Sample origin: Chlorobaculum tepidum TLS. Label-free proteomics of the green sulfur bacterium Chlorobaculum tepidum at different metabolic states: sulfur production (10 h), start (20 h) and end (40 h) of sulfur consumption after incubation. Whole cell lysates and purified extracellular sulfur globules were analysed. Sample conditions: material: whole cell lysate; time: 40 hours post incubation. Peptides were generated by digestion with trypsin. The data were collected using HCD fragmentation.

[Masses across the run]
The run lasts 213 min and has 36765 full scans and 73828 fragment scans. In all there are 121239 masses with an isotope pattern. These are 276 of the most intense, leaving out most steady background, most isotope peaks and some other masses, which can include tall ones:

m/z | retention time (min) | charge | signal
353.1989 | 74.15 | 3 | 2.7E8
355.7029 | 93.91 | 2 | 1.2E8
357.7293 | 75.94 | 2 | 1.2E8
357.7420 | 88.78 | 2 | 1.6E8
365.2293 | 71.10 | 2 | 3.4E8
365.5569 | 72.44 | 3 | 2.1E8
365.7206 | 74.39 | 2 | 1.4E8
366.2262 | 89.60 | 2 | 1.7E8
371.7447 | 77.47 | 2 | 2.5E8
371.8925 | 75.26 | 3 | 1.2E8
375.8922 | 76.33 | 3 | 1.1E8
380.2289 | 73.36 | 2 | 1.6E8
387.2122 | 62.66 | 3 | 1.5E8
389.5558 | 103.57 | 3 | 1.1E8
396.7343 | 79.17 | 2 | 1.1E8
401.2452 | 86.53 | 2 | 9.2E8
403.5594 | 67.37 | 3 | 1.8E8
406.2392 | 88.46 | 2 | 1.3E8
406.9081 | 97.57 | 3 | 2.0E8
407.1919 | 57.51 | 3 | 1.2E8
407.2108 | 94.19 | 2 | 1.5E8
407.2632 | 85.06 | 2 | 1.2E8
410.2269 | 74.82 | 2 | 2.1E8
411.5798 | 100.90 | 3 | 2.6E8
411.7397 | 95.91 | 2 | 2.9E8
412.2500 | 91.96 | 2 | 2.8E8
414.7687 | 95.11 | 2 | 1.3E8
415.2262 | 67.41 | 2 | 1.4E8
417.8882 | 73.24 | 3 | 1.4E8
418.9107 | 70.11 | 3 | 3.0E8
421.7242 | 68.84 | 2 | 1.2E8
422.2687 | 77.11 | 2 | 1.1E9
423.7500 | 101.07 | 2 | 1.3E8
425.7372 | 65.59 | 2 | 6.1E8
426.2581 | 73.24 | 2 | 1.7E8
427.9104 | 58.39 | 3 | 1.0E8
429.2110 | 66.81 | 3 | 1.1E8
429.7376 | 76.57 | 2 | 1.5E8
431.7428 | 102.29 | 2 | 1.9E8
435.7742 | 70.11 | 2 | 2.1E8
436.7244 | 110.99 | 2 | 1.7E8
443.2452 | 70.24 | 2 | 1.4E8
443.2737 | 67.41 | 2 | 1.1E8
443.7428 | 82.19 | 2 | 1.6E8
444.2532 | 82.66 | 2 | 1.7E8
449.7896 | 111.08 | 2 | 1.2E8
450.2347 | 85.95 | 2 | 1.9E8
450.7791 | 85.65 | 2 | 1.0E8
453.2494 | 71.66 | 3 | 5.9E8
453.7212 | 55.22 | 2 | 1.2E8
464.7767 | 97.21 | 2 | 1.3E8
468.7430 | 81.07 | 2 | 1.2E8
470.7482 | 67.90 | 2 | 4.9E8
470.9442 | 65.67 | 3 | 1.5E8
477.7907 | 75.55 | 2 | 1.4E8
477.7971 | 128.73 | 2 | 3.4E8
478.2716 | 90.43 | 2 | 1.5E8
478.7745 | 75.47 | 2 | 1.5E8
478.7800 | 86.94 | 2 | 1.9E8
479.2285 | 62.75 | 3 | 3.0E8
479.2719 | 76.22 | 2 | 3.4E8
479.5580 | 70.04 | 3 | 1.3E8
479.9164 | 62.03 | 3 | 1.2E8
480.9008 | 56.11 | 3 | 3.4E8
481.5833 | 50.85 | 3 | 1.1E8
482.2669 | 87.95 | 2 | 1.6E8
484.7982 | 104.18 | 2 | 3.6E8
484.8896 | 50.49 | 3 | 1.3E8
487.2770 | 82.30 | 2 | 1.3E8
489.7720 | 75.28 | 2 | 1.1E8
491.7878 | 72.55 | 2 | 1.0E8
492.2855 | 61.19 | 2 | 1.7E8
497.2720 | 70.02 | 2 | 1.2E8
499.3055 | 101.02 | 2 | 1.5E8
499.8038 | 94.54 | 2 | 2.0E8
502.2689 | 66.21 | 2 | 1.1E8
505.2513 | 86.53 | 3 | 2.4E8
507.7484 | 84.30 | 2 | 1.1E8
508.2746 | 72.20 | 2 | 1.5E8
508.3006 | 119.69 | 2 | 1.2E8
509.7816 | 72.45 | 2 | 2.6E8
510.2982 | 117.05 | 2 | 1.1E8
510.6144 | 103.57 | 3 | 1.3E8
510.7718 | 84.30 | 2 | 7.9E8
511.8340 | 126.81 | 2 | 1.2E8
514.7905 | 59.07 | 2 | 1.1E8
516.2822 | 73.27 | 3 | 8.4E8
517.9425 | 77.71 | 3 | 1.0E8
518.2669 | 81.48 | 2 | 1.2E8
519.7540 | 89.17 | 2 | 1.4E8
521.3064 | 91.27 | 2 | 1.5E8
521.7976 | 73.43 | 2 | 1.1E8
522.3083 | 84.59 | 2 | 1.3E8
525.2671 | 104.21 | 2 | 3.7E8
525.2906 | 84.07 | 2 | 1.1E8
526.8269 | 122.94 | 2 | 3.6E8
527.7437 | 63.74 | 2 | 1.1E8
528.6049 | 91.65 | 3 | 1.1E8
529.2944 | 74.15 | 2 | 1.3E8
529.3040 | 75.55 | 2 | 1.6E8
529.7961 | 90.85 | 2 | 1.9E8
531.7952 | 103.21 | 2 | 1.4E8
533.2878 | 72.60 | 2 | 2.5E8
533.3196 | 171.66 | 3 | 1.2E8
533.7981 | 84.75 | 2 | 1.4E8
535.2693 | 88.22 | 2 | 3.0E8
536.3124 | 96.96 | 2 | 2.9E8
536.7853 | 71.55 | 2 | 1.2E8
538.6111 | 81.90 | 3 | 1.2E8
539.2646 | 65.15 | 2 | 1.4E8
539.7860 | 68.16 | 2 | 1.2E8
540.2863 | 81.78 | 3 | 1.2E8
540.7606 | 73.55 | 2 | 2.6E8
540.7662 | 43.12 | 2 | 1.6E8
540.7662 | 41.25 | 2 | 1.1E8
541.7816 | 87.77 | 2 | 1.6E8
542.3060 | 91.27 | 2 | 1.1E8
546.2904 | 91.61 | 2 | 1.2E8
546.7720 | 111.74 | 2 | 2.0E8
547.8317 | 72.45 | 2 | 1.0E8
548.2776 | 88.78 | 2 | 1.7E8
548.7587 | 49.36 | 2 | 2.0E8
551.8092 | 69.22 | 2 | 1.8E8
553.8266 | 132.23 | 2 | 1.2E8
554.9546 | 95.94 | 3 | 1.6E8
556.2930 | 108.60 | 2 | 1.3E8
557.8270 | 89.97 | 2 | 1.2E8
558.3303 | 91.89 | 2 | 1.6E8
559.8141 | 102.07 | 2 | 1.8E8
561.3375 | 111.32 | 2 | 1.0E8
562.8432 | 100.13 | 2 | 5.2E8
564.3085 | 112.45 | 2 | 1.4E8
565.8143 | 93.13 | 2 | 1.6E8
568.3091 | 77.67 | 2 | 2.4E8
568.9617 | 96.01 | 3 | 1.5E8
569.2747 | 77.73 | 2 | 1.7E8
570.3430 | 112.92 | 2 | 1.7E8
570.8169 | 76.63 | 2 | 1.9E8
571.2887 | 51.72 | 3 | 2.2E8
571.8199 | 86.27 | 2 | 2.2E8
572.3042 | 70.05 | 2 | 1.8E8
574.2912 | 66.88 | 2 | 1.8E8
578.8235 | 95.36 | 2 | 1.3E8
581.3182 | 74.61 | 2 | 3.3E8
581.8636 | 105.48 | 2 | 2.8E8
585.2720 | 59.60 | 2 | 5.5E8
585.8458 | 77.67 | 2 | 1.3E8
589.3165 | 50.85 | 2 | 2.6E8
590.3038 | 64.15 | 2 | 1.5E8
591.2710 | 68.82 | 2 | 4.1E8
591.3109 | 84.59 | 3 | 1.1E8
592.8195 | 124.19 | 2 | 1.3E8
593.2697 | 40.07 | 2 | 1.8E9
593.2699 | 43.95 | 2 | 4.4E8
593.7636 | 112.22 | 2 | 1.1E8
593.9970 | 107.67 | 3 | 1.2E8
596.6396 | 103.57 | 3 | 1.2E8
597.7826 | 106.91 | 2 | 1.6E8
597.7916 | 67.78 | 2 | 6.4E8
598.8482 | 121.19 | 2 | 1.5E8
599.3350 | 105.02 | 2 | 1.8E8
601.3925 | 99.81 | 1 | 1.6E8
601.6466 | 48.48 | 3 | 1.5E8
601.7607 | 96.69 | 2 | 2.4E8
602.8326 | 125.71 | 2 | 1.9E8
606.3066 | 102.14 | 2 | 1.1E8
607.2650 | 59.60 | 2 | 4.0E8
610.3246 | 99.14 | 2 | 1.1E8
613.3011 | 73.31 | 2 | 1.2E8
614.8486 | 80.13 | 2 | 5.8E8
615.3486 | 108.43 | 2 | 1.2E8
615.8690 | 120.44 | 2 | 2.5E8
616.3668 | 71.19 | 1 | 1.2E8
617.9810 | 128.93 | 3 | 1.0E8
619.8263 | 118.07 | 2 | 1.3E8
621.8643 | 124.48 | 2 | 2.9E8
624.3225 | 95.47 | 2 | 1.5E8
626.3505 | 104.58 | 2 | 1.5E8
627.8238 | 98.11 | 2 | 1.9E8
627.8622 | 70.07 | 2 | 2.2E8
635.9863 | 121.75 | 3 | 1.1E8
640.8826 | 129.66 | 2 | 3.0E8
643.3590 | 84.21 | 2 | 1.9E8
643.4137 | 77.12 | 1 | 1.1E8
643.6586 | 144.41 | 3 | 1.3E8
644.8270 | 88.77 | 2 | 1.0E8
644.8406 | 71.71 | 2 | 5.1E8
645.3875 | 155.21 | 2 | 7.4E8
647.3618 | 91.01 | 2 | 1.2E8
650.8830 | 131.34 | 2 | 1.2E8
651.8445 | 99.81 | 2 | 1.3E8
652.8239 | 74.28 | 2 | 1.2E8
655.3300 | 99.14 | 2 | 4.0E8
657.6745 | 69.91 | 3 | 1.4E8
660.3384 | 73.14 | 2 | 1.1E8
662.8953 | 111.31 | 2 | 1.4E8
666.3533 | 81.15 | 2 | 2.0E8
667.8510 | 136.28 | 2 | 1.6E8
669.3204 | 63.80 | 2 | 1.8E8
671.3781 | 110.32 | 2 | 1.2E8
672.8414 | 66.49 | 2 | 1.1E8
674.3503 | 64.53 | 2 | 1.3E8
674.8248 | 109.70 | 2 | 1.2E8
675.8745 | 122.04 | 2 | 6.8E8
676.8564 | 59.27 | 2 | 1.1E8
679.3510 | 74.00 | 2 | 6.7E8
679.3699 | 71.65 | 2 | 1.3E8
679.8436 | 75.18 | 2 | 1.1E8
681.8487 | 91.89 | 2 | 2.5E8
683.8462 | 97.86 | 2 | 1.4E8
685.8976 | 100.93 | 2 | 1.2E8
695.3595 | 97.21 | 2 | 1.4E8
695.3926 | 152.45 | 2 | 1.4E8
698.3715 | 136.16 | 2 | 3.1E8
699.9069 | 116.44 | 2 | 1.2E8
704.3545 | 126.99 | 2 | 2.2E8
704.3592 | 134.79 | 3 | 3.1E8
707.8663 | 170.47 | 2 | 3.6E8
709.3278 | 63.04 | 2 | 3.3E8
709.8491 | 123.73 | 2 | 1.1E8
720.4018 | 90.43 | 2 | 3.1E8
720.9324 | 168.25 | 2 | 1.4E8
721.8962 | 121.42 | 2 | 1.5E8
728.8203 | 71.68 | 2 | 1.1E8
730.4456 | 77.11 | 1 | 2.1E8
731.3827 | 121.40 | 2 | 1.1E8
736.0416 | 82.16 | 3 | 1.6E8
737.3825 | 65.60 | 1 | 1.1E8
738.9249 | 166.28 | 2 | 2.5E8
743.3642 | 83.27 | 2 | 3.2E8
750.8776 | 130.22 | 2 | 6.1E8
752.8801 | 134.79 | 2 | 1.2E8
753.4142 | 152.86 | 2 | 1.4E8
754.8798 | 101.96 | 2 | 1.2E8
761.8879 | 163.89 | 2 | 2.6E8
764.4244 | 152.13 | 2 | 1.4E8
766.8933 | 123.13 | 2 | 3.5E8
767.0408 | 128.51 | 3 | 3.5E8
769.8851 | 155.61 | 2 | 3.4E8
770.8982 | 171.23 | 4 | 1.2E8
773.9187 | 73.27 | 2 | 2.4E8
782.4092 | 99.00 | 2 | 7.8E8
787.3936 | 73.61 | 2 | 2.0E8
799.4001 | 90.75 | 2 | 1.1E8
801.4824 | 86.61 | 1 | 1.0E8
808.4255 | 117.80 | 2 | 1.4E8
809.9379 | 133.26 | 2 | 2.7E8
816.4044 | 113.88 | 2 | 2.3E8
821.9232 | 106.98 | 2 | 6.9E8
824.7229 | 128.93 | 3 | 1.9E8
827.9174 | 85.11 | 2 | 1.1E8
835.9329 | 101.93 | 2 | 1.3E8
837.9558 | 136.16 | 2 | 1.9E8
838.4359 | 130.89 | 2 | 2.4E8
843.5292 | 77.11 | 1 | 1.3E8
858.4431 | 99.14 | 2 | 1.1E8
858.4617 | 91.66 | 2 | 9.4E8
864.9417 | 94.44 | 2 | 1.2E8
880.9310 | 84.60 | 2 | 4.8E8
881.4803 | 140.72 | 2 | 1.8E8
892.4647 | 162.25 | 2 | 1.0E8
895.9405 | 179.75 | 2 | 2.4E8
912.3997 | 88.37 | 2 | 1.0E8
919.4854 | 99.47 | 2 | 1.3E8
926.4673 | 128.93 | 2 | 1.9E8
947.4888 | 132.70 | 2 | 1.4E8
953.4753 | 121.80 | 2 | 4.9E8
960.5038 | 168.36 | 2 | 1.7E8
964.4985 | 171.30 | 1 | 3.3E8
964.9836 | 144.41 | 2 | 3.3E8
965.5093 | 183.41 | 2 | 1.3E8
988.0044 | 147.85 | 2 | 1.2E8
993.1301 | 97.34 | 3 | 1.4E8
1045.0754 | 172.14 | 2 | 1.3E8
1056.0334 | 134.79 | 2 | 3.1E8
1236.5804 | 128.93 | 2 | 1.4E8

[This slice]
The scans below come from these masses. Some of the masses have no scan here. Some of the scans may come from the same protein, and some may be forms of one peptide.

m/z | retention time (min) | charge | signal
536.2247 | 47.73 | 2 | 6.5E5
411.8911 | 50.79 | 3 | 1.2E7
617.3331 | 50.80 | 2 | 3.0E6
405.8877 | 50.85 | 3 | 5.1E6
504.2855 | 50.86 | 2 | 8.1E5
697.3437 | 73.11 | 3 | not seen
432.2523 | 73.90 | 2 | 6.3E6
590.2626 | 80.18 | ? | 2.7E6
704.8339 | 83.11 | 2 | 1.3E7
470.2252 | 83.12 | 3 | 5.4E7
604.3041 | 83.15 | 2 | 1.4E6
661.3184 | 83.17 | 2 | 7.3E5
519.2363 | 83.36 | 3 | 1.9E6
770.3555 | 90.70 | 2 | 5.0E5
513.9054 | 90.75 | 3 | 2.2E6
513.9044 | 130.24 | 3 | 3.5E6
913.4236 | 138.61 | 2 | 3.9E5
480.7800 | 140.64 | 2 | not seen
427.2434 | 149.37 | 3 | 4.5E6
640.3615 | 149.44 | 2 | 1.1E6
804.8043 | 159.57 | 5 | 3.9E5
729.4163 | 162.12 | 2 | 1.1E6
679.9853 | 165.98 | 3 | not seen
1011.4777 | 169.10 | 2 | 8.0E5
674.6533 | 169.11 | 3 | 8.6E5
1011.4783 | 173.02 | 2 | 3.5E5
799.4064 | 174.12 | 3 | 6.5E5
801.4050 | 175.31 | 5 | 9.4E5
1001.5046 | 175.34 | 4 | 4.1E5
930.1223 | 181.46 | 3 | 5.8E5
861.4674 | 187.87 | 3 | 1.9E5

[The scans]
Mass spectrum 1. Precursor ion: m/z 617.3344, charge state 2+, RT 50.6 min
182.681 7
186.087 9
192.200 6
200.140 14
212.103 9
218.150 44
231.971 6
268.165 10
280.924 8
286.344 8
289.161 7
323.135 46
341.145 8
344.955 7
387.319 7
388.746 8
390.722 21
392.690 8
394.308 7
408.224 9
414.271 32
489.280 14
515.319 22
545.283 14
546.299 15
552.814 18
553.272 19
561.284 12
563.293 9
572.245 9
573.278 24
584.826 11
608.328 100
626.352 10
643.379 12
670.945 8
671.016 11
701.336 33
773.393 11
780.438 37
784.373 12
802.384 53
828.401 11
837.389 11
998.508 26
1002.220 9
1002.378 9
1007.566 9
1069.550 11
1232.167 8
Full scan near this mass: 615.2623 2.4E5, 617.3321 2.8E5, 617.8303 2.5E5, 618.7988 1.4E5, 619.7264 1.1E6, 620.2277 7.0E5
Fragment assignments:
| m/z | ion |
|---|---|
| 218.150 | y(2) +AK |
| 414.271 | y(4) +PV |
| 515.319 | y(5) +T |
| 643.379 | y(6) +Q |
| 780.438 | y(7) +H |
| 390.722 | y(7)++ |
| 1007.566 | y(9) +NL |
| 552.814 | y(10)++ +P |
| 341.145 | b(3) +EPN |
| 200.140 | y(2)-H2O |
| 626.352 | y(6)-NH3 |
| 323.135 | b(3)-H2O |
| 573.278 | b(5)-H2O |
| 701.336 | b(6)-H2O |
| 802.384 | b(7)-H2O |
| 998.508 | b(9)-H2O |
| 1069.550 | b(10)-H2O |
| 608.328 | precursor-H2O++ |
| 212.103 | int PN |
| 268.165 | int PVA |
Putative IDs:
* EPNLHQTPVAK [very high, 99%]
From: Bacteriochlorophyllide d C-20 methyltransferase (bchU, Q8KGE0)

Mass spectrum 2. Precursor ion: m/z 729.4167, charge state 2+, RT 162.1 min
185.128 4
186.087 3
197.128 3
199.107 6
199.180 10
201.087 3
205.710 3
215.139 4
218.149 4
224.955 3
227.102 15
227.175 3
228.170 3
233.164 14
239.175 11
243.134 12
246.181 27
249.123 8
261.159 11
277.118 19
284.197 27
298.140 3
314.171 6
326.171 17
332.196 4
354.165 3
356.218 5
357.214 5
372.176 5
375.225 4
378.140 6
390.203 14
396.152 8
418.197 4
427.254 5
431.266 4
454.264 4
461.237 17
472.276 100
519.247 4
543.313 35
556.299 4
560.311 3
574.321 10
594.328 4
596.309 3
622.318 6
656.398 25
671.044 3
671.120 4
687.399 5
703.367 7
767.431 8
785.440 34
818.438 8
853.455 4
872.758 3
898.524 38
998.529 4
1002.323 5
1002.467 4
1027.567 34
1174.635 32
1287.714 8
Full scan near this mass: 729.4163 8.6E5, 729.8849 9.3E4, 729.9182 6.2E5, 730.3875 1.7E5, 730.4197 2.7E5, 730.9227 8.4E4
Fragment assignments:
| m/z | ion |
|---|---|
| 246.181 | y(2) +VK |
| 375.225 | y(3) +E |
| 472.276 | y(4) +P |
| 543.313 | y(5) +A |
| 656.398 | y(6) +L |
| 785.440 | y(7) +E |
| 898.524 | y(8) +L |
| 1027.567 | y(9) +E |
| 1174.635 | y(10) +F |
| 1287.714 | y(11) +L |
| 284.197 | b(3) +VAL |
| 431.266 | b(4) +F |
| 560.311 | b(5) +E |
| 228.170 | y(2)-H2O |
| 357.214 | y(3)-H2O |
| 454.264 | y(4)-H2O |
| 767.431 | y(7)-H2O |
| 185.128 | int AL |
| 199.107 | int PE-CO |
| 215.139 | int EL-CO |
| 227.102 | int PE |
| 233.164 | int LF-CO |
| 243.134 | int EL |
| 249.123 | int FE-CO |
| 261.159 | int LF |
| 277.118 | int FE |
| 298.140 | int APE |
| 314.171 | int ELA |
| 326.171 | int PEV |
| 332.196 | int ALF |
| 354.165 | int ELE-H2O |
| 372.176 | int ELE |
| 390.203 | int LFE |
| 427.254 | int LELA |
| 519.247 | int FELE |
Putative IDs:
* VALFELELAPEVK [very high, 99%]
From: DNA translocase FtsK (ftsK, Q8KBK0)
Further peaks fit a co-eluting peptide: LIEEHPVPTPSAM[Oxidation]VAHFQNILLENAK (4+), giving y(2) 218.149, b(2) 227.175, b(3) 356.218, y(4) 461.237, y(5) 574.321, b(5) 622.318, y(6) 687.399, b(7) 818.438

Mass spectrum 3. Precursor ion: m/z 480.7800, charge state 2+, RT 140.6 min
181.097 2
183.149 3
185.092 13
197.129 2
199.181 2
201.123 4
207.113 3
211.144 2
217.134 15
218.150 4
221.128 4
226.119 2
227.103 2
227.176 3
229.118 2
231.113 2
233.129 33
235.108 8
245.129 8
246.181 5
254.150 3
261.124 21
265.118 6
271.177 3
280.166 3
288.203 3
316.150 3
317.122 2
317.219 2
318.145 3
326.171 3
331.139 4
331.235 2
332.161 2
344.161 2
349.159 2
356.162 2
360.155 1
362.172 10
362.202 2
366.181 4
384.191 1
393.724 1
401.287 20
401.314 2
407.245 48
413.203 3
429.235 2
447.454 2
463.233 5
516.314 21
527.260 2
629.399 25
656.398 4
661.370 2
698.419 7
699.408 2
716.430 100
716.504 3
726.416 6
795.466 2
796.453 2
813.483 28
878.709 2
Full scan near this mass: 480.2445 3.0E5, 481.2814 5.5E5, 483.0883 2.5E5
Fragment assignments:
| m/z | ion |
|---|---|
| 288.203 | y(2) +LR |
| 401.287 | y(3) +L |
| 516.314 | y(4) +D |
| 629.399 | y(5) +I |
| 716.430 | y(6) +S |
| 813.483 | y(7) +P |
| 407.245 | y(7)++ |
| 245.129 | b(2) +FP |
| 332.161 | b(3) +S |
| 271.177 | y(2)-NH3 |
| 698.419 | y(6)-H2O |
| 699.408 | y(6)-NH3 |
| 795.466 | y(7)-H2O |
| 796.453 | y(7)-NH3 |
| 217.134 | a(2) |
| 185.092 | int PS |
| 199.181 | int LL-CO |
| 201.123 | int SI |
| 227.176 | int LL |
| 229.118 | int ID |
| 316.150 | int SID |
| 413.203 | int PSID |
| 429.235 | int SIDL |
Putative IDs:
* FPSIDLLR [very high, 99%]
From: DNA translocase FtsK (ftsK, Q8KBK0)

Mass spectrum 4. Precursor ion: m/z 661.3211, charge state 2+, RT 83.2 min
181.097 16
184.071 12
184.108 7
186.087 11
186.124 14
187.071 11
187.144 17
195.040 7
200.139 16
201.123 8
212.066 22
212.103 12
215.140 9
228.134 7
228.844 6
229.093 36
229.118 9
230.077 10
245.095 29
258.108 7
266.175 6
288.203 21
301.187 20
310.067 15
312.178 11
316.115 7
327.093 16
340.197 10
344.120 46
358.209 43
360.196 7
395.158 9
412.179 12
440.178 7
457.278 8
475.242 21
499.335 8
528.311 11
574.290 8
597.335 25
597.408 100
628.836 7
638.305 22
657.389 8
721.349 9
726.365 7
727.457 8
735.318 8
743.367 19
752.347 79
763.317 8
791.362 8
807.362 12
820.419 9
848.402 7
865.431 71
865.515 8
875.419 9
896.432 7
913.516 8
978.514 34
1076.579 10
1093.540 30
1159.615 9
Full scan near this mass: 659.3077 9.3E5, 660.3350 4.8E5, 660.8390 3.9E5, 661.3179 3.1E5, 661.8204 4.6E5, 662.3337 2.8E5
Fragment assignments:
| m/z | ion |
|---|---|
| 312.178 | y(2) +HR |
| 475.242 | y(3) +Y |
| 638.305 | y(4) +Y |
| 752.347 | y(5) +N |
| 865.431 | y(6) +L |
| 978.514 | y(7) +L |
| 1093.540 | y(8) +D |
| 229.093 | b(2) +NN |
| 344.120 | b(3) +D |
| 735.318 | y(5)-NH3 |
| 848.402 | y(6)-NH3 |
| 212.066 | b(2)-NH3 |
| 327.093 | b(3)-NH3 |
| 440.178 | b(4)-NH3 |
Putative IDs:
* NNDLLNYYHR [high, 90%]
From: Bacteriochlorophyllide d C-20 methyltransferase (bchU, Q8KGE0)

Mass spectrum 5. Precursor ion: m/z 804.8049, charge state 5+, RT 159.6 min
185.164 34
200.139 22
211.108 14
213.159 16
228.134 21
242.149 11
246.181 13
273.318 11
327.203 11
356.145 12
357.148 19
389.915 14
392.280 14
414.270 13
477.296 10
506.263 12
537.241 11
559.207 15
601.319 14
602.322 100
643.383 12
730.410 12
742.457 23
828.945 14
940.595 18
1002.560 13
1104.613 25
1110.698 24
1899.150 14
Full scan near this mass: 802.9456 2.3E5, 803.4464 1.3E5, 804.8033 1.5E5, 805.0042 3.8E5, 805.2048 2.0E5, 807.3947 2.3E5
Fragment assignments:
| m/z | ion |
|---|---|
| 414.270 | y(4) |
| 643.383 | y(6) +QT |
| 1104.613 | y(10) |
| 828.945 | y(15)++ |
| 213.159 | b(2) +VI |
| 327.203 | b(3) +N |
| 200.139 | y(2)-H2O |
| 185.164 | a(2) |
Putative IDs:
* VINLEDGKWSLTEFADYM[Oxidation]FSPTPKEPNLHQTPVAK as its M+1 isotope [low, 45%]
* VINLEDGKW[Oxidation]SLTEFADYMFSPTPKEPNLHQTPVAK as its M+1 isotope [very low, 10%]
* something unlisted [low, 45%]
The doubt is over which residue is modified.
From: Bacteriochlorophyllide d C-20 methyltransferase (bchU, Q8KGE0), if the peptide is right

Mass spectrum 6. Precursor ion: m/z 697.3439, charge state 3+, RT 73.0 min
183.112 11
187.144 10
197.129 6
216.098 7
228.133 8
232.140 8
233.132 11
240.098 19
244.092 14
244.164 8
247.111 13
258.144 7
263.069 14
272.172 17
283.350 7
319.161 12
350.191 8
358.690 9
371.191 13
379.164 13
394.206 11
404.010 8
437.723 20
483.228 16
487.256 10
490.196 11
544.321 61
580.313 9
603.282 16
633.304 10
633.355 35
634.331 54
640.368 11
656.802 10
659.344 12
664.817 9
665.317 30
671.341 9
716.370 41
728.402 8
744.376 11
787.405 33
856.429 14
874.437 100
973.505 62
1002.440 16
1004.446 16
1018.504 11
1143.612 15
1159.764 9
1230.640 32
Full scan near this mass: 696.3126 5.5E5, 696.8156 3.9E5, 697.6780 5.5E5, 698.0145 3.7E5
Fragment assignments:
| m/z | ion |
|---|---|
| 272.172 | y(2) +PR |
| 544.321 | y(5) +GSK |
| 659.344 | y(6) +D |
| 716.370 | y(7) +G |
| 358.690 | y(7)++ |
| 787.405 | y(8) +A |
| 394.206 | y(8)++ |
| 874.437 | y(9) +S |
| 437.723 | y(9)++ |
| 973.505 | y(10) +V |
| 487.256 | y(10)++ |
| 1143.612 | y(12) +GI |
| 1230.640 | y(13) +S |
| 744.376 | y(15)++ +EQ |
| 247.111 | b(2) +VM[Oxidation] |
| 490.196 | b(4) +DQ |
| 603.282 | b(5) +L |
| 1004.446 | b(9) |
| 856.429 | y(9)-H2O |
| 671.341 | y(14)-NH3++ |
| 183.112 | b(2)-CH4SO |
| 216.098 | int QS |
| 244.092 | int DQ |
| 258.144 | int SGI |
| 263.069 | int M[Oxidation]D |
| 371.191 | int QLE |
Putative IDs:
* VM[Oxidation]DQLEQSGIVSAGDGSKPR [very high, 99%]
From: DNA translocase FtsK (ftsK, Q8KBK0)

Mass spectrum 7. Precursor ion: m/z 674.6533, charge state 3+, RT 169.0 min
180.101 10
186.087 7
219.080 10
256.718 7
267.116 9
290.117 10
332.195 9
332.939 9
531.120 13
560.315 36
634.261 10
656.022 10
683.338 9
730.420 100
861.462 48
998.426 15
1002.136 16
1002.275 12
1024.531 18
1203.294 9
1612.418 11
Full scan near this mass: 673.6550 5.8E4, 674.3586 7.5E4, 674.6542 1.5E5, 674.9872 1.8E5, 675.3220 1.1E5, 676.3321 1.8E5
Fragment assignments:
| m/z | ion |
|---|---|
| 560.315 | y(5) |
| 730.420 | y(7) +GL |
| 861.462 | y(8) +M |
| 1024.531 | y(9) +Y |
| 219.080 | b(2) +AM[Oxidation] |
| 290.117 | b(3) +A |
| 998.426 | b(9) |
| 332.195 | int AFL |
Putative IDs:
* AM[Oxidation]AFLADDFYMGLSQAVR [high, 90%]
From: Bacteriochlorophyllide d C-20 methyltransferase (bchU, Q8KGE0)

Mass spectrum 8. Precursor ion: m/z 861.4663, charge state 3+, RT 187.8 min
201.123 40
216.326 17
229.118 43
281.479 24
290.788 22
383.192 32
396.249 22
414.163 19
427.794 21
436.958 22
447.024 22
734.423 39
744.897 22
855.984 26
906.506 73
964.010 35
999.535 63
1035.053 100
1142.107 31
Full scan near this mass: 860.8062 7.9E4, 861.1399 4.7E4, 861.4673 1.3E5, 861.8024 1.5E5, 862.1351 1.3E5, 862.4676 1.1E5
Fragment assignments:
| m/z | ion |
|---|---|
| 734.423 | y(12)++ |
| 855.984 | y(15)++ +GSV |
| 906.506 | y(16)++ +T |
| 964.010 | y(17)++ +D |
| 999.535 | y(18)++ +A |
| 1035.053 | y(19)++ +A |
| 1142.107 | y(21)++ +TL |
| 229.118 | b(2) +DL |
| 383.192 | b(4)-H2O |
| 201.123 | a(2) |
Putative IDs:
* DLATLAADTGSVPPRLEMLLETLR [high, 90%]
From: Bacteriochlorophyllide d C-20 methyltransferase (bchU, Q8KGE0)

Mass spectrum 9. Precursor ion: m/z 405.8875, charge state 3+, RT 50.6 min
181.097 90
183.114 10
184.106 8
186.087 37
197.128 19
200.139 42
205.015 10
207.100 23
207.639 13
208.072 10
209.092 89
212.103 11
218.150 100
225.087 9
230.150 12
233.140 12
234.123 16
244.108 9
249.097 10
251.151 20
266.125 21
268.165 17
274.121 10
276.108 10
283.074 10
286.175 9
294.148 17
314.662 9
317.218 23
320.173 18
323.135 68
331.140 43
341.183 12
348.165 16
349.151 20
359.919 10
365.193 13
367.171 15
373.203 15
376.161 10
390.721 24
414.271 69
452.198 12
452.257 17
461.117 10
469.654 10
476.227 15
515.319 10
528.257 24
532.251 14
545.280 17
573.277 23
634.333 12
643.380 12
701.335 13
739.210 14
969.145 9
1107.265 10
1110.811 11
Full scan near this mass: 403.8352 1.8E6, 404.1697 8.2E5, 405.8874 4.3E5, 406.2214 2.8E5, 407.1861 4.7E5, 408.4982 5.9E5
Compared with scan 1, this peptide measures about 18.01 Da lighter. Recurring here: that scan's y(2), y(4), y(5), y(6) and y(7)++. Moved by the same mass: that scan's b(3) to 323.135.
Fragment assignments:
| m/z | ion |
|---|---|
| 218.150 | y(2) +AK |
| 317.218 | y(3) +V |
| 414.271 | y(4) +P |
| 207.639 | y(4)++ |
| 515.319 | y(5) +T |
| 643.380 | y(6) +Q |
| 390.721 | y(7)++ +H |
| 209.092 | b(2) +[Glu->pyro-Glu]-EP |
| 323.135 | b(3) +N |
| 573.277 | b(5) +LH |
| 701.335 | b(6) +Q |
| 200.139 | y(2)-H2O |
| 181.097 | a(2) |
| 545.280 | a(5) |
| 184.106 | int PN-CO |
| 197.128 | int PV |
| 212.103 | int PN |
| 251.151 | int LH |
| 266.125 | int HQ |
| 268.165 | int PVA |
| 365.193 | int NLH |
| 367.171 | int HQT |
Putative IDs:
* [Glu->pyro-Glu]-EPNLHQTPVAK [moderate, 70%]
* something unlisted [very low, 30%]
From: Bacteriochlorophyllide d C-20 methyltransferase (bchU, Q8KGE0), if the peptide is right

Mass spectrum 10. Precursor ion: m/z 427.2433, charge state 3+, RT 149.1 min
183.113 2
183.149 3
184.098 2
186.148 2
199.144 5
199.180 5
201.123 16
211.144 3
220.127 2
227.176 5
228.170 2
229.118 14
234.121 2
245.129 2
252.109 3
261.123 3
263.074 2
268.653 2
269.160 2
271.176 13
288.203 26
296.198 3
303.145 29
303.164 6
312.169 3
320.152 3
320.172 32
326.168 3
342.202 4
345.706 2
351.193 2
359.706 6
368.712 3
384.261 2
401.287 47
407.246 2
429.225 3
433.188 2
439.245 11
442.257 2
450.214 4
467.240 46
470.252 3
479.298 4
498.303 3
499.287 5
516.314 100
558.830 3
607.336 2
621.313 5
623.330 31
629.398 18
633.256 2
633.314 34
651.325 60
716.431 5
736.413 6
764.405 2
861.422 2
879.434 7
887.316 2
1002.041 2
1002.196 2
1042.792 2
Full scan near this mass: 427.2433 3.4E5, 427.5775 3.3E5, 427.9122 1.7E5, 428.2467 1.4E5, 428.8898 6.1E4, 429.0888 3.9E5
Against scan 3, the neutral mass is about 319.16 Da heavier. The peaks in common include scan 3's y(2), y(3), y(4), y(5), y(6) and y(7)++. Shifted by that mass: that scan's b(3) to 651.325 (b(5) here).
Fragment assignments:
| m/z | ion |
|---|---|
| 288.203 | y(2) +LR |
| 401.287 | y(3) +L |
| 516.314 | y(4) +D |
| 629.398 | y(5) +I |
| 716.431 | y(6) +S |
| 407.246 | y(7)++ +P |
| 558.830 | y(9)++ +RF |
| 320.172 | b(2) +YR |
| 467.240 | b(3) +F |
| 234.121 | b(3)++ |
| 651.325 | b(5) +PS |
| 326.168 | b(5)++ |
| 764.405 | b(6) +I |
| 879.434 | b(7) +D |
| 271.176 | y(2)-NH3 |
| 384.261 | y(3)-NH3 |
| 498.303 | y(4)-H2O |
| 499.287 | y(4)-NH3 |
| 303.145 | b(2)-NH3 |
| 450.214 | b(3)-NH3 |
| 633.314 | b(5)-H2O |
| 861.422 | b(7)-H2O |
| 439.245 | a(3) |
| 623.330 | a(5) |
| 736.413 | a(6) |
| 183.113 | int SI-H2O |
| 199.180 | int LL-CO |
| 201.123 | int SI |
| 227.176 | int LL |
| 229.118 | int ID |
| 245.129 | int FP |
| 342.202 | int IDL |
Putative IDs:
* YRFPSIDLLR [very high, 99%]
From: DNA translocase FtsK (ftsK, Q8KBK0)

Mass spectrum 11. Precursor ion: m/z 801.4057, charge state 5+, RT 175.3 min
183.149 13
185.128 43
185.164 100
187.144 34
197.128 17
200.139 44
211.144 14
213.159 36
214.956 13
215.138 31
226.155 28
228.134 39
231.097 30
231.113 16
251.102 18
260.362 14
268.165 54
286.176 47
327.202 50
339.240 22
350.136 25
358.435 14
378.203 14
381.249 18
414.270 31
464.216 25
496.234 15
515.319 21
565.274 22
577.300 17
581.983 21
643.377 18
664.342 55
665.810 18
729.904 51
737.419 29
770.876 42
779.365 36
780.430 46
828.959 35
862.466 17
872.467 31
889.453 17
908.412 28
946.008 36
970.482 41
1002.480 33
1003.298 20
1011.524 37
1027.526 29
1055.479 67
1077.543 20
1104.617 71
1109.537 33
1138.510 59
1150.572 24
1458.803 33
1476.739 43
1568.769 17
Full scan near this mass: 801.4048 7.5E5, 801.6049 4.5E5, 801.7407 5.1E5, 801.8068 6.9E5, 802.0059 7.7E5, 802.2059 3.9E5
Relative to scan 1, the neutral mass is about 2769.34 Da heavier. The peaks in common include scan 1's y(4), y(5), y(6) and y(7).
Fragment assignments:
| m/z | ion |
|---|---|
| 414.270 | y(4) |
| 515.319 | y(5) +T |
| 643.377 | y(6) +Q |
| 780.430 | y(7) +H |
| 1104.617 | y(10) +PNL |
| 1458.803 | y(13) +PKE |
| 729.904 | y(13)++ |
| 828.959 | y(15)++ +PT |
| 872.467 | y(16)++ +S |
| 581.983 | y(16)+++ |
| 946.008 | y(17)++ +F |
| 1011.524 | y(18)++ +M |
| 1150.572 | y(20)++ +DY |
| 213.159 | b(2) +VI |
| 327.202 | b(3) +N |
| 200.139 | y(2)-H2O |
| 185.164 | a(2) |
| 268.165 | int PVA |
| 350.136 | int ADY |
Putative IDs:
* VINLEDGKWSLTEFADYMFSPTPKEPNLHQTPVAK [high, 90%]
From: Bacteriochlorophyllide d C-20 methyltransferase (bchU, Q8KGE0)

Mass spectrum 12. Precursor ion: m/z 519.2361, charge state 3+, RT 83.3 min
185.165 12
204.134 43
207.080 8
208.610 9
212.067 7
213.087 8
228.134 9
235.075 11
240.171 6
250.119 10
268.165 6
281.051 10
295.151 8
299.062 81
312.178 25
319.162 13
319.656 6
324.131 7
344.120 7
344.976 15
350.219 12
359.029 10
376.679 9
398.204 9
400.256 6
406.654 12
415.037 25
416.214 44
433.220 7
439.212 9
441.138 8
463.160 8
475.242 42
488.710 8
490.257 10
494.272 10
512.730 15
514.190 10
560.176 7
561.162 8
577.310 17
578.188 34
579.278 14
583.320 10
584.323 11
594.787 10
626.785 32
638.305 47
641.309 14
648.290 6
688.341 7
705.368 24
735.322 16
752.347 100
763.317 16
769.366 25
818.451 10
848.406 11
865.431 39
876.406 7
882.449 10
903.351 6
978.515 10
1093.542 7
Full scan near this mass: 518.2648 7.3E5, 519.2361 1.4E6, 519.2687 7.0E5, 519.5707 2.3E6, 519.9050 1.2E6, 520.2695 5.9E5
Compared with scan 4, the neutral mass is about 234.06 Da heavier. Shared peaks include that scan's y(2), y(3), y(4), y(5), y(6), y(7) and y(8). Shifted by that mass: that scan's b(2) to 463.160 (b(4) here), b(3) to 578.188 (b(5) here).
Fragment assignments:
| m/z | ion |
|---|---|
| 312.178 | y(2) +HR |
| 475.242 | y(3) +Y |
| 638.305 | y(4) +Y |
| 319.656 | y(4)++ |
| 752.347 | y(5) +N |
| 376.679 | y(5)++ |
| 865.431 | y(6) +L |
| 433.220 | y(6)++ |
| 978.515 | y(7) +L |
| 1093.542 | y(8) +D |
| 235.075 | b(2) +M[Oxidation]S |
| 463.160 | b(4) +NN |
| 578.188 | b(5) +D |
| 295.151 | y(2)-NH3 |
| 735.322 | y(5)-NH3 |
| 848.406 | y(6)-NH3 |
| 514.190 | b(5)-CH4SO |
| 560.176 | b(5)-H2O |
| 561.162 | b(5)-NH3 |
| 207.080 | a(2) |
| 344.120 | int NND |
Putative IDs:
* M[Oxidation]SNNDLLNYYHR [very high, 99%]
From: Bacteriochlorophyllide d C-20 methyltransferase (bchU, Q8KGE0)
Further peaks fit a co-eluting peptide: LVHSSESHM[Oxidation]IDLQYPDGK (4+), giving y(2) 204.134, y(3) 319.162, b(3) 350.219, y(4) 416.214, y(5) 579.278

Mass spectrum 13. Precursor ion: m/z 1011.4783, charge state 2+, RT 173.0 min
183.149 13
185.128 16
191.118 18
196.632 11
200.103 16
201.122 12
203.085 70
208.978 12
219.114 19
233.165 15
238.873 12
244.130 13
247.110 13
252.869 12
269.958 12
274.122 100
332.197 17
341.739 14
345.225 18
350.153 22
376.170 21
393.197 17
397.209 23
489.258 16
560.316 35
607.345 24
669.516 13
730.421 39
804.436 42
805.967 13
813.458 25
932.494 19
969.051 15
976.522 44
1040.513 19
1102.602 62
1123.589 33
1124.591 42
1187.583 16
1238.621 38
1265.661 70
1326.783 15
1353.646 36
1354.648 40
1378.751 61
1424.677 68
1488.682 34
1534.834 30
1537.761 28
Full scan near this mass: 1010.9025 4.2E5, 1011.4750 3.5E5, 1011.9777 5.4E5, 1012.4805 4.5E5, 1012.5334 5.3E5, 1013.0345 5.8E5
Fragment assignments:
| m/z | ion |
|---|---|
| 345.225 | y(3) +AVR |
| 560.316 | y(5) +SQ |
| 730.421 | y(7) +GL |
| 1040.513 | y(9) +YM[Oxidation] |
| 1187.583 | y(10) +F |
| 1488.682 | y(13) +ADD |
| 203.085 | b(2) +AM |
| 274.122 | b(3) +A |
| 813.458 | y(8)-CH4SO |
| 976.522 | y(9)-CH4SO |
| 1123.589 | y(10)-CH4SO |
| 1238.621 | y(11)-CH4SO |
| 1353.646 | y(12)-CH4SO |
| 1424.677 | y(13)-CH4SO |
| 1537.761 | y(14)-CH4SO |
| 332.197 | int AFL |
| 350.153 | int MAF |
| 1124.591 | y(10)-CH4SO iso1 |
| 1354.648 | y(12)-CH4SO iso1 |
Putative IDs:
* AMAFLADDFYM[Oxidation]GLSQAVR [high, 90%]
From: Bacteriochlorophyllide d C-20 methyltransferase (bchU, Q8KGE0)

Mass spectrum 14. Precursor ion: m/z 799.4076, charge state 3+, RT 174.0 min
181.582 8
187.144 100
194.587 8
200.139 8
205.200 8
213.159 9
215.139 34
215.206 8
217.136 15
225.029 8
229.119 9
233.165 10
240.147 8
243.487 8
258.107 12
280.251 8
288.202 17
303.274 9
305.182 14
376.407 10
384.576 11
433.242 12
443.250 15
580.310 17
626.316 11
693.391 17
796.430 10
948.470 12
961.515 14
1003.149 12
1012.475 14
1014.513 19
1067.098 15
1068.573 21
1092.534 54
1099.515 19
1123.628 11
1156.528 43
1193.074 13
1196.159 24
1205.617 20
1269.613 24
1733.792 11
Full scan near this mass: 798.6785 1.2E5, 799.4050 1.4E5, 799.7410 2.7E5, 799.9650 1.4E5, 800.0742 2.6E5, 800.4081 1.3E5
Fragment assignments:
| m/z | ion |
|---|---|
| 305.182 | y(3) +SAK |
| 433.242 | y(4) +Q |
| 580.310 | y(5) +F |
| 693.391 | y(6) +L |
| 1012.475 | y(9) +GDM[Oxidation] |
| 1099.515 | y(10) +S |
| 1156.528 | y(11) +G |
| 1269.613 | y(12) +L |
| 215.139 | b(2) +TI |
| 443.250 | b(4) +LD |
| 1014.513 | b(10) |
| 200.139 | y(2)-H2O |
| 1092.534 | y(11)-CH4SO |
| 1205.617 | y(12)-CH4SO |
| 187.144 | a(2) |
| 229.119 | int LD |
| 258.107 | int EQ |
Putative IDs:
* TILDVSGAEQLLGSGDM[Oxidation]LFQSAK [very high, 99%]
From: DNA translocase FtsK (ftsK, Q8KBK0)

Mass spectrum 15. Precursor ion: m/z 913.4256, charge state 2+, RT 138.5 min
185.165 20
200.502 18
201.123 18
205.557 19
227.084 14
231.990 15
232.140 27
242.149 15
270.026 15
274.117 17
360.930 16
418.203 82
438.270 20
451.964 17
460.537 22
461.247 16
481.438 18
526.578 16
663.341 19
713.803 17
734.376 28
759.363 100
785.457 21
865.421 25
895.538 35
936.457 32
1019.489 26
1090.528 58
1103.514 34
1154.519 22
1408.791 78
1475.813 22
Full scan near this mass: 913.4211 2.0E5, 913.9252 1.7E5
Fragment assignments:
| m/z | ion |
|---|---|
| 663.341 | y(7) |
| 734.376 | y(8) +A |
| 865.421 | y(9) +M |
| 936.457 | y(10) +A |
| 1154.519 | y(12) +AM[Oxidation] |
| 201.123 | b(2) +SL |
| 1019.489 | y(11)-CH4SO |
| 1090.528 | y(12)-CH4SO |
Putative IDs:
* SLENDLAM[Oxidation]AMASSSGGIR [high, 90%]
From: DNA translocase FtsK (ftsK, Q8KBK0)

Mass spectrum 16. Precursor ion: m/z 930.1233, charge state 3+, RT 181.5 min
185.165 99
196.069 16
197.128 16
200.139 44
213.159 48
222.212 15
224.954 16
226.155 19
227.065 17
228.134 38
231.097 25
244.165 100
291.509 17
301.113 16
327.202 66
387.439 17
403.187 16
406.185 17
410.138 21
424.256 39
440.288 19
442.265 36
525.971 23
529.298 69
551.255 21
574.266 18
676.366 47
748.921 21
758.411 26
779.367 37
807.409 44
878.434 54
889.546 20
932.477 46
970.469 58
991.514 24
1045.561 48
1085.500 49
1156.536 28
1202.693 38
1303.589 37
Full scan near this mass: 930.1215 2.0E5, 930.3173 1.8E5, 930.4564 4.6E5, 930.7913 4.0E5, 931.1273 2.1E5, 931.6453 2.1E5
Against scan 11, the neutral mass is about 1214.64 Da lighter. The peaks in common include that scan's b(2) and b(3). Shifted by that mass: that scan's y(13) to 244.165 (y(2) here).
Fragment assignments:
| m/z | ion |
|---|---|
| 244.165 | y(2) +PK |
| 442.265 | y(4) +PT |
| 529.298 | y(5) +S |
| 676.366 | y(6) +F |
| 807.409 | y(7) +M |
| 970.469 | y(8) +Y |
| 1085.500 | y(9) +D |
| 1156.536 | y(10) +A |
| 213.159 | b(2) +VI |
| 327.202 | b(3) +N |
| 440.288 | b(4) +L |
| 226.155 | y(2)-H2O |
| 424.256 | y(4)-H2O |
| 185.165 | a(2) |
| 200.139 | int IN-CO |
| 228.134 | int IN |
| 231.097 | int TE |
| 410.138 | int DYM |
Putative IDs:
* VINLEDGKWSLTEFADYMFSPTPK [very high, 99%]
From: Bacteriochlorophyllide d C-20 methyltransferase (bchU, Q8KGE0)

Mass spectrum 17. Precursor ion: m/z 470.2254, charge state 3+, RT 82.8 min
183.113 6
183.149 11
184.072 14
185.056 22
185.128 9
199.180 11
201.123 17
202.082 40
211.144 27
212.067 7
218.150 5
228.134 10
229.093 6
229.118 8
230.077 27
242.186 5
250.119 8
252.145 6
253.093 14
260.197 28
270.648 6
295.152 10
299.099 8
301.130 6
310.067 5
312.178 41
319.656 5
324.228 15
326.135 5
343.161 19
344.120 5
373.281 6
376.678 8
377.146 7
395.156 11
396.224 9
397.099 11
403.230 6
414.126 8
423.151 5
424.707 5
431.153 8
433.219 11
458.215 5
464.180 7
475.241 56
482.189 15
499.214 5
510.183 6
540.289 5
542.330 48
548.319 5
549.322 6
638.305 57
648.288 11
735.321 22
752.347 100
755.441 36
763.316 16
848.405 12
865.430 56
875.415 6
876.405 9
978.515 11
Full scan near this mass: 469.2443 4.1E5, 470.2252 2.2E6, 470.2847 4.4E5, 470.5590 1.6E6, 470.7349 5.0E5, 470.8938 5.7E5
Relative to scan 4, this peptide measures about 87.03 Da heavier. Shared peaks include that scan's y(2), y(3), y(4), y(5), y(6) and y(7). Shifted by that mass: that scan's b(3) to 431.153 (b(4) here).
Fragment assignments:
| m/z | ion |
|---|---|
| 312.178 | y(2) +HR |
| 475.241 | y(3) +Y |
| 638.305 | y(4) +Y |
| 319.656 | y(4)++ |
| 752.347 | y(5) +N |
| 376.678 | y(5)++ |
| 865.430 | y(6) +L |
| 433.219 | y(6)++ |
| 978.515 | y(7) +L |
| 202.082 | b(2) +SN |
| 431.153 | b(4) +ND |
| 295.152 | y(2)-NH3 |
| 458.215 | y(3)-NH3 |
| 735.321 | y(5)-NH3 |
| 848.405 | y(6)-NH3 |
| 424.707 | y(6)-NH3++ |
| 184.072 | b(2)-H2O |
| 185.056 | b(2)-NH3 |
| 299.099 | b(3)-NH3 |
| 414.126 | b(4)-NH3 |
| 201.123 | int DL-CO |
| 228.134 | int LN |
| 229.093 | int NN |
| 229.118 | int DL |
| 230.077 | int ND |
| 301.130 | int YH |
| 343.161 | int NDL |
| 344.120 | int NND |
Putative IDs:
* SNNDLLNYYHR [very high, 99%]
From: Bacteriochlorophyllide d C-20 methyltransferase (bchU, Q8KGE0)

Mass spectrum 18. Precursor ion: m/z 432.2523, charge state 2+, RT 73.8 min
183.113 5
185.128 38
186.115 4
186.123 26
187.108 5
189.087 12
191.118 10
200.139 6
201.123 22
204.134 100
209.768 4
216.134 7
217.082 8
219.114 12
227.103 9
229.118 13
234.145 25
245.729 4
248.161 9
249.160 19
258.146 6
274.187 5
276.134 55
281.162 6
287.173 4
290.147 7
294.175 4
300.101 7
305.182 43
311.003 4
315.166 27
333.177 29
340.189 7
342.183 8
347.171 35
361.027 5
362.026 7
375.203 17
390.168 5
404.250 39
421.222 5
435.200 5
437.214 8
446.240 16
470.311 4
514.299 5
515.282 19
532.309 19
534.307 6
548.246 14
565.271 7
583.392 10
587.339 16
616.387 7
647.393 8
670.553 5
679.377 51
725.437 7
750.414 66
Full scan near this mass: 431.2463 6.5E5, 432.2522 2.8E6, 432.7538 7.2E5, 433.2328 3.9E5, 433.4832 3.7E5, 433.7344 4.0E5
Fragment assignments:
| m/z | ion |
|---|---|
| 234.145 | y(2) +SK |
| 305.182 | y(3) +A |
| 404.250 | y(4) +V |
| 532.309 | y(5) +Q |
| 679.377 | y(6) +F |
| 340.189 | y(6)++ |
| 750.414 | y(7) +A |
| 185.128 | b(2) +IA |
| 216.134 | y(2)-H2O |
| 287.173 | y(3)-H2O |
| 514.299 | y(5)-H2O |
| 515.282 | y(5)-NH3 |
| 258.146 | y(5)-NH3++ |
| 347.171 | int AFQ |
| 375.203 | int FQV |
| 446.240 | int AFQV |
Putative IDs:
* IAFQVASK [very high, 99%]
From: DNA translocase FtsK (ftsK, Q8KBK0)

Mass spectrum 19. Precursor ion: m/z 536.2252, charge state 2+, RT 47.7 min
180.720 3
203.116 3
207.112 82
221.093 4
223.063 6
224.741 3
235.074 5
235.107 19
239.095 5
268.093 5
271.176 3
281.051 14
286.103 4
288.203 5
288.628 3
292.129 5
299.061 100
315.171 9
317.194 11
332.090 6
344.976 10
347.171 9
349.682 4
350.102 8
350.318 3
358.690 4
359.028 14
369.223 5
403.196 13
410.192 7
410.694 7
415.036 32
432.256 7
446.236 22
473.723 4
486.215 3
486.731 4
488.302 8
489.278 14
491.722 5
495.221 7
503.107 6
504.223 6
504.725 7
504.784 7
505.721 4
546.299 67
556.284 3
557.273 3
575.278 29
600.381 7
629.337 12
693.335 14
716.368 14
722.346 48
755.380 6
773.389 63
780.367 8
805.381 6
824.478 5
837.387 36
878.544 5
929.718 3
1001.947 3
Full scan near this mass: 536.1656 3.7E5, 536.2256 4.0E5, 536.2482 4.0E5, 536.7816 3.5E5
Fragment assignments:
| m/z | ion |
|---|---|
| 317.194 | y(3) +AAR |
| 446.236 | y(4) +E |
| 575.278 | y(5) +E |
| 722.346 | y(6) +F |
| 350.102 | b(3) +DSM[Oxidation] |
| 557.273 | y(5)-H2O |
| 805.381 | y(7)-CH4SO |
| 286.103 | b(3)-CH4SO |
| 332.090 | b(3)-H2O |
| 504.223 | precursor-CH4SO++ |
| 504.725 | precursor-CH4SO++ iso1 |
Putative IDs:
* DSM[Oxidation]FEEAAR [high, 90%]
From: DNA translocase FtsK (ftsK, Q8KBK0)

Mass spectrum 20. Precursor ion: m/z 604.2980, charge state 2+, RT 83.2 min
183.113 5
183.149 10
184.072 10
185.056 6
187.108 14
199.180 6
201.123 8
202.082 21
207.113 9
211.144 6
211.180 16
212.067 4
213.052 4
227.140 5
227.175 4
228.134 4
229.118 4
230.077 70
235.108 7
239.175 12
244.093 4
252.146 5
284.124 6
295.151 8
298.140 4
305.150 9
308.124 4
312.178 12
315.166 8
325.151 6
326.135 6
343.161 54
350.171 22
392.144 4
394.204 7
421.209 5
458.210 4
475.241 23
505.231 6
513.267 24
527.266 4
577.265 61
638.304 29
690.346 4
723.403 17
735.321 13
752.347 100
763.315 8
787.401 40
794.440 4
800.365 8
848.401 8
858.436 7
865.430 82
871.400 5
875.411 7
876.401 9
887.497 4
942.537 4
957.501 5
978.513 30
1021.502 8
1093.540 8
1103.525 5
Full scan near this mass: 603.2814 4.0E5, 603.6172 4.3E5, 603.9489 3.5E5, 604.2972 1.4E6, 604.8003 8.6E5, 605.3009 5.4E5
Compared with scan 4, the neutral mass is about 114.05 Da lighter. Shared peaks include that scan's y(2), y(3), y(4), y(5), y(6), y(7) and y(8). Shifted by that mass: that scan's b(3) to 230.077 (b(2) here).
Fragment assignments:
| m/z | ion |
|---|---|
| 312.178 | y(2) +HR |
| 475.241 | y(3) +Y |
| 638.304 | y(4) +Y |
| 752.347 | y(5) +N |
| 865.430 | y(6) +L |
| 978.513 | y(7) +L |
| 1093.540 | y(8) +D |
| 230.077 | b(2) +ND |
| 343.161 | b(3) +L |
| 295.151 | y(2)-NH3 |
| 458.210 | y(3)-NH3 |
| 735.321 | y(5)-NH3 |
| 848.401 | y(6)-NH3 |
| 212.067 | b(2)-H2O |
| 213.052 | b(2)-NH3 |
| 325.151 | b(3)-H2O |
| 326.135 | b(3)-NH3 |
| 202.082 | a(2) |
| 315.166 | a(3) |
| 199.180 | int LL-CO |
| 201.123 | int DL-CO |
| 227.175 | int LL |
| 228.134 | int LN |
| 229.118 | int DL |
Putative IDs:
* NDLLNYYHR [very high, 99%]
From: Bacteriochlorophyllide d C-20 methyltransferase (bchU, Q8KGE0)

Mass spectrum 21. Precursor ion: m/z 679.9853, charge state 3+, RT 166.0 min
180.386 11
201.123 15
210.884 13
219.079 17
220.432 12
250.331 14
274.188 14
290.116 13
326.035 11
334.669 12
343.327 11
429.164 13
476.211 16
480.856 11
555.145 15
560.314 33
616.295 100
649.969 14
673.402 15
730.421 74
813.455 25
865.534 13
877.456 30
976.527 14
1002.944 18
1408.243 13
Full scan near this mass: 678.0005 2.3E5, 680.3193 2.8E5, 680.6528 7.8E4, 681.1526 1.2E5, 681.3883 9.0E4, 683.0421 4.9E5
Against scan 13, the neutral mass is about 15.99 Da heavier. Recurring here: that scan's y(5) and y(7). Shifted by that mass: that scan's b(2) to 219.079, b(3) to 290.116.
Fragment assignments:
| m/z | ion |
|---|---|
| 274.188 | y(2) +VR |
| 560.314 | y(5) +SQA |
| 673.402 | y(6) +L |
| 730.421 | y(7) +G |
| 877.456 | y(8) +M[Oxidation] |
| 219.079 | b(2) +AM[Oxidation] |
| 290.116 | b(3) +A |
| 813.455 | y(8)-CH4SO |
| 976.527 | y(9)-CH4SO |
Putative IDs:
* AM[Oxidation]AFLADDFYM[Oxidation]GLSQAVR [high, 90%]
From: Bacteriochlorophyllide d C-20 methyltransferase (bchU, Q8KGE0)

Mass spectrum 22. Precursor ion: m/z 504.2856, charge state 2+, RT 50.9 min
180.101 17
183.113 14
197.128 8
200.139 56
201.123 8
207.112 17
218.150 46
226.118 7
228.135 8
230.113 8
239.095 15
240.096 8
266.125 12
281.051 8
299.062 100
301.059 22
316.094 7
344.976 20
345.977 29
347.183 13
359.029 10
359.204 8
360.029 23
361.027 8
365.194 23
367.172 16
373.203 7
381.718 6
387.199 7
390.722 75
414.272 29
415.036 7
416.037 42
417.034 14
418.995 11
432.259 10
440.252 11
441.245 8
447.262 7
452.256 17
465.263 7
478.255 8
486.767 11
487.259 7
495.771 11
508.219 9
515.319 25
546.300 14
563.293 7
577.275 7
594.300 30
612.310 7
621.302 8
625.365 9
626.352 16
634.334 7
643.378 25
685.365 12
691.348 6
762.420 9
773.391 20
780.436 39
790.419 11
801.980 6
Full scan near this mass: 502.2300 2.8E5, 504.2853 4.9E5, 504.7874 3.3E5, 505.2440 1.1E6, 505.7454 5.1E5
Against scan 1, this peptide measures about 226.10 Da lighter. Recurring here: that scan's y(2), y(4), y(5), y(6), y(7) and y(7)++.
Fragment assignments:
| m/z | ion |
|---|---|
| 218.150 | y(2) +AK |
| 414.272 | y(4) +PV |
| 515.319 | y(5) +T |
| 643.378 | y(6) +Q |
| 780.436 | y(7) +H |
| 390.722 | y(7)++ |
| 447.262 | y(8)++ +L |
| 228.135 | b(2) +NL |
| 365.194 | b(3) +H |
| 594.300 | b(5) +QT |
| 691.348 | b(6) +P |
| 790.419 | b(7) +V |
| 201.123 | y(2)-NH3 |
| 625.365 | y(6)-H2O |
| 626.352 | y(6)-NH3 |
| 762.420 | y(7)-H2O |
| 381.718 | y(7)-H2O++ |
| 347.183 | b(3)-H2O |
| 577.275 | b(5)-NH3 |
| 773.391 | b(7)-NH3 |
| 387.199 | b(7)-NH3++ |
| 200.139 | a(2) |
| 495.771 | precursor-NH3++ |
| 197.128 | int PV |
| 230.113 | int QT |
| 266.125 | int HQ |
| 367.172 | int HQT |
Putative IDs:
* NLHQTPVAK [very high, 99%]
From: Bacteriochlorophyllide d C-20 methyltransferase (bchU, Q8KGE0)

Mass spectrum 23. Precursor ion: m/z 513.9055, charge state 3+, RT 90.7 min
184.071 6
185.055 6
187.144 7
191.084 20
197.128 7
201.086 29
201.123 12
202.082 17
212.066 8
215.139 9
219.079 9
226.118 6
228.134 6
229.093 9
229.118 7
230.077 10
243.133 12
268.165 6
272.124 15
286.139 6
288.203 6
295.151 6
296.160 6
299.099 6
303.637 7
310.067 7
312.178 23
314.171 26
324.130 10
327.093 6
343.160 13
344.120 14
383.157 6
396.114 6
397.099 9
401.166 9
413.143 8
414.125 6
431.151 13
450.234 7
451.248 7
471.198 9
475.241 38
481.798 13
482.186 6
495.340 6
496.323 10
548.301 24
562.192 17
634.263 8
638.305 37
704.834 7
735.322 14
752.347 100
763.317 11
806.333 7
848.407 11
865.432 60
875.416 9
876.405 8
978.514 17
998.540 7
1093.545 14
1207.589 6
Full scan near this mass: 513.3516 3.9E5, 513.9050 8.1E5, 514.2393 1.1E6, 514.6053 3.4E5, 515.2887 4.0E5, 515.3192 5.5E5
Relative to scan 12, this peptide measures about 15.99 Da lighter. Recurring here: scan 12's y(2), y(3), y(4), y(5), y(6), y(7) and y(8). Shifted by that mass: scan 12's b(2) to 219.079, b(5) to 562.192.
Fragment assignments:
| m/z | ion |
|---|---|
| 312.178 | y(2) +HR |
| 475.241 | y(3) +Y |
| 638.305 | y(4) +Y |
| 752.347 | y(5) +N |
| 865.432 | y(6) +L |
| 978.514 | y(7) +L |
| 1093.545 | y(8) +D |
| 1207.589 | y(9) +N |
| 704.834 | y(11)++ +SN |
| 219.079 | b(2) +MS |
| 562.192 | b(5) +NND |
| 295.151 | y(2)-NH3 |
| 735.322 | y(5)-NH3 |
| 848.407 | y(6)-NH3 |
| 191.084 | a(2) |
| 184.071 | int SN-H2O |
| 201.123 | int DL-CO |
| 202.082 | int SN |
| 228.134 | int LN |
| 229.093 | int NN |
| 229.118 | int DL |
| 230.077 | int ND |
| 343.160 | int NDL |
| 344.120 | int NND |
| 431.151 | int SNND |
Putative IDs:
* MSNNDLLNYYHR [very high, 99%]
From: Bacteriochlorophyllide d C-20 methyltransferase (bchU, Q8KGE0)
Further peaks fit a co-eluting peptide: ADHFYVDDENWK (3+), giving b(3) 324.130, b(4) 471.198, b(5) 634.263, y(6) 806.333

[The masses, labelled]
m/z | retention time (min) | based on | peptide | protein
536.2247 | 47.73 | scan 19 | DSM[Oxidation]FEEAAR | ftsK
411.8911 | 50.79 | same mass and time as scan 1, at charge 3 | EPNLHQTPVAK | bchU
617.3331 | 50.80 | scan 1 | EPNLHQTPVAK | bchU
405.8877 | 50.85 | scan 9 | [Glu->pyro-Glu]-EPNLHQTPVAK (uncertain) | bchU, if the peptide is right
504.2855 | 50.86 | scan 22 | NLHQTPVAK | bchU
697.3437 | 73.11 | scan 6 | VM[Oxidation]DQLEQSGIVSAGDGSKPR | ftsK
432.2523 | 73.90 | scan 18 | IAFQVASK | ftsK
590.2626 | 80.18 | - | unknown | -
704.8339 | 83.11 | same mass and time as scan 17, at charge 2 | SNNDLLNYYHR | bchU
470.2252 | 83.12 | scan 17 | SNNDLLNYYHR | bchU
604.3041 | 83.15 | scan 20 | NDLLNYYHR | bchU
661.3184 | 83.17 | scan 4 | NNDLLNYYHR | bchU
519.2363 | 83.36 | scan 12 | M[Oxidation]SNNDLLNYYHR | bchU
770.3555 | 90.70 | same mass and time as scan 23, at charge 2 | MSNNDLLNYYHR | bchU
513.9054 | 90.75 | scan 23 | MSNNDLLNYYHR | bchU
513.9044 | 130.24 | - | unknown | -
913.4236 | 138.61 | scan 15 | SLENDLAM[Oxidation]AMASSSGGIR | ftsK
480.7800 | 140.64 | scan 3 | FPSIDLLR | ftsK
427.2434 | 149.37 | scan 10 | YRFPSIDLLR | ftsK
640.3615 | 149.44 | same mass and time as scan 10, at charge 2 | YRFPSIDLLR | ftsK
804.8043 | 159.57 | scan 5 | VINLEDGKWSLTEFADYM[Oxidation]FSPTPKEPNLHQTPVAK as its M+1 isotope (only a guess) | bchU, if the peptide is right
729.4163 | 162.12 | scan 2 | VALFELELAPEVK | ftsK
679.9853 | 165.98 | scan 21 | AM[Oxidation]AFLADDFYM[Oxidation]GLSQAVR | bchU
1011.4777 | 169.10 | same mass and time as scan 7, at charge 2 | AM[Oxidation]AFLADDFYMGLSQAVR | bchU
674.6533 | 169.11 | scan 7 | AM[Oxidation]AFLADDFYMGLSQAVR | bchU
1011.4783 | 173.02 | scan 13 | AMAFLADDFYM[Oxidation]GLSQAVR | bchU
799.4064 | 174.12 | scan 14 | TILDVSGAEQLLGSGDM[Oxidation]LFQSAK | ftsK
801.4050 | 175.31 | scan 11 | VINLEDGKWSLTEFADYMFSPTPKEPNLHQTPVAK | bchU
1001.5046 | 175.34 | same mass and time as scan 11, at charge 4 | VINLEDGKWSLTEFADYMFSPTPKEPNLHQTPVAK | bchU
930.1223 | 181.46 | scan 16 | VINLEDGKWSLTEFADYMFSPTPK | bchU
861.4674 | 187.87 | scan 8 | DLATLAADTGSVPPRLEMLLETLR | bchU

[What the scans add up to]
- Scans 1, 4, 7, 8, 11, 12, 13, 16, 17, 20, 21, 22 and 23: 10 peptides of Bacteriochlorophyllide d C-20 methyltransferase (bchU, Q8KGE0). These scans cover residues 1-12, 45-68 and 72-124 of its 338 residues. Scans 5 and 9 may belong here too.
- Scans 2, 3, 6, 10, 14, 15, 18 and 19: 8 peptides of DNA translocase FtsK (ftsK, Q8KBK0). These scans cover residues 316-325, 368-380, 386-403, 639-646, 651-673, 732-740 and 767-786 of its 804 residues.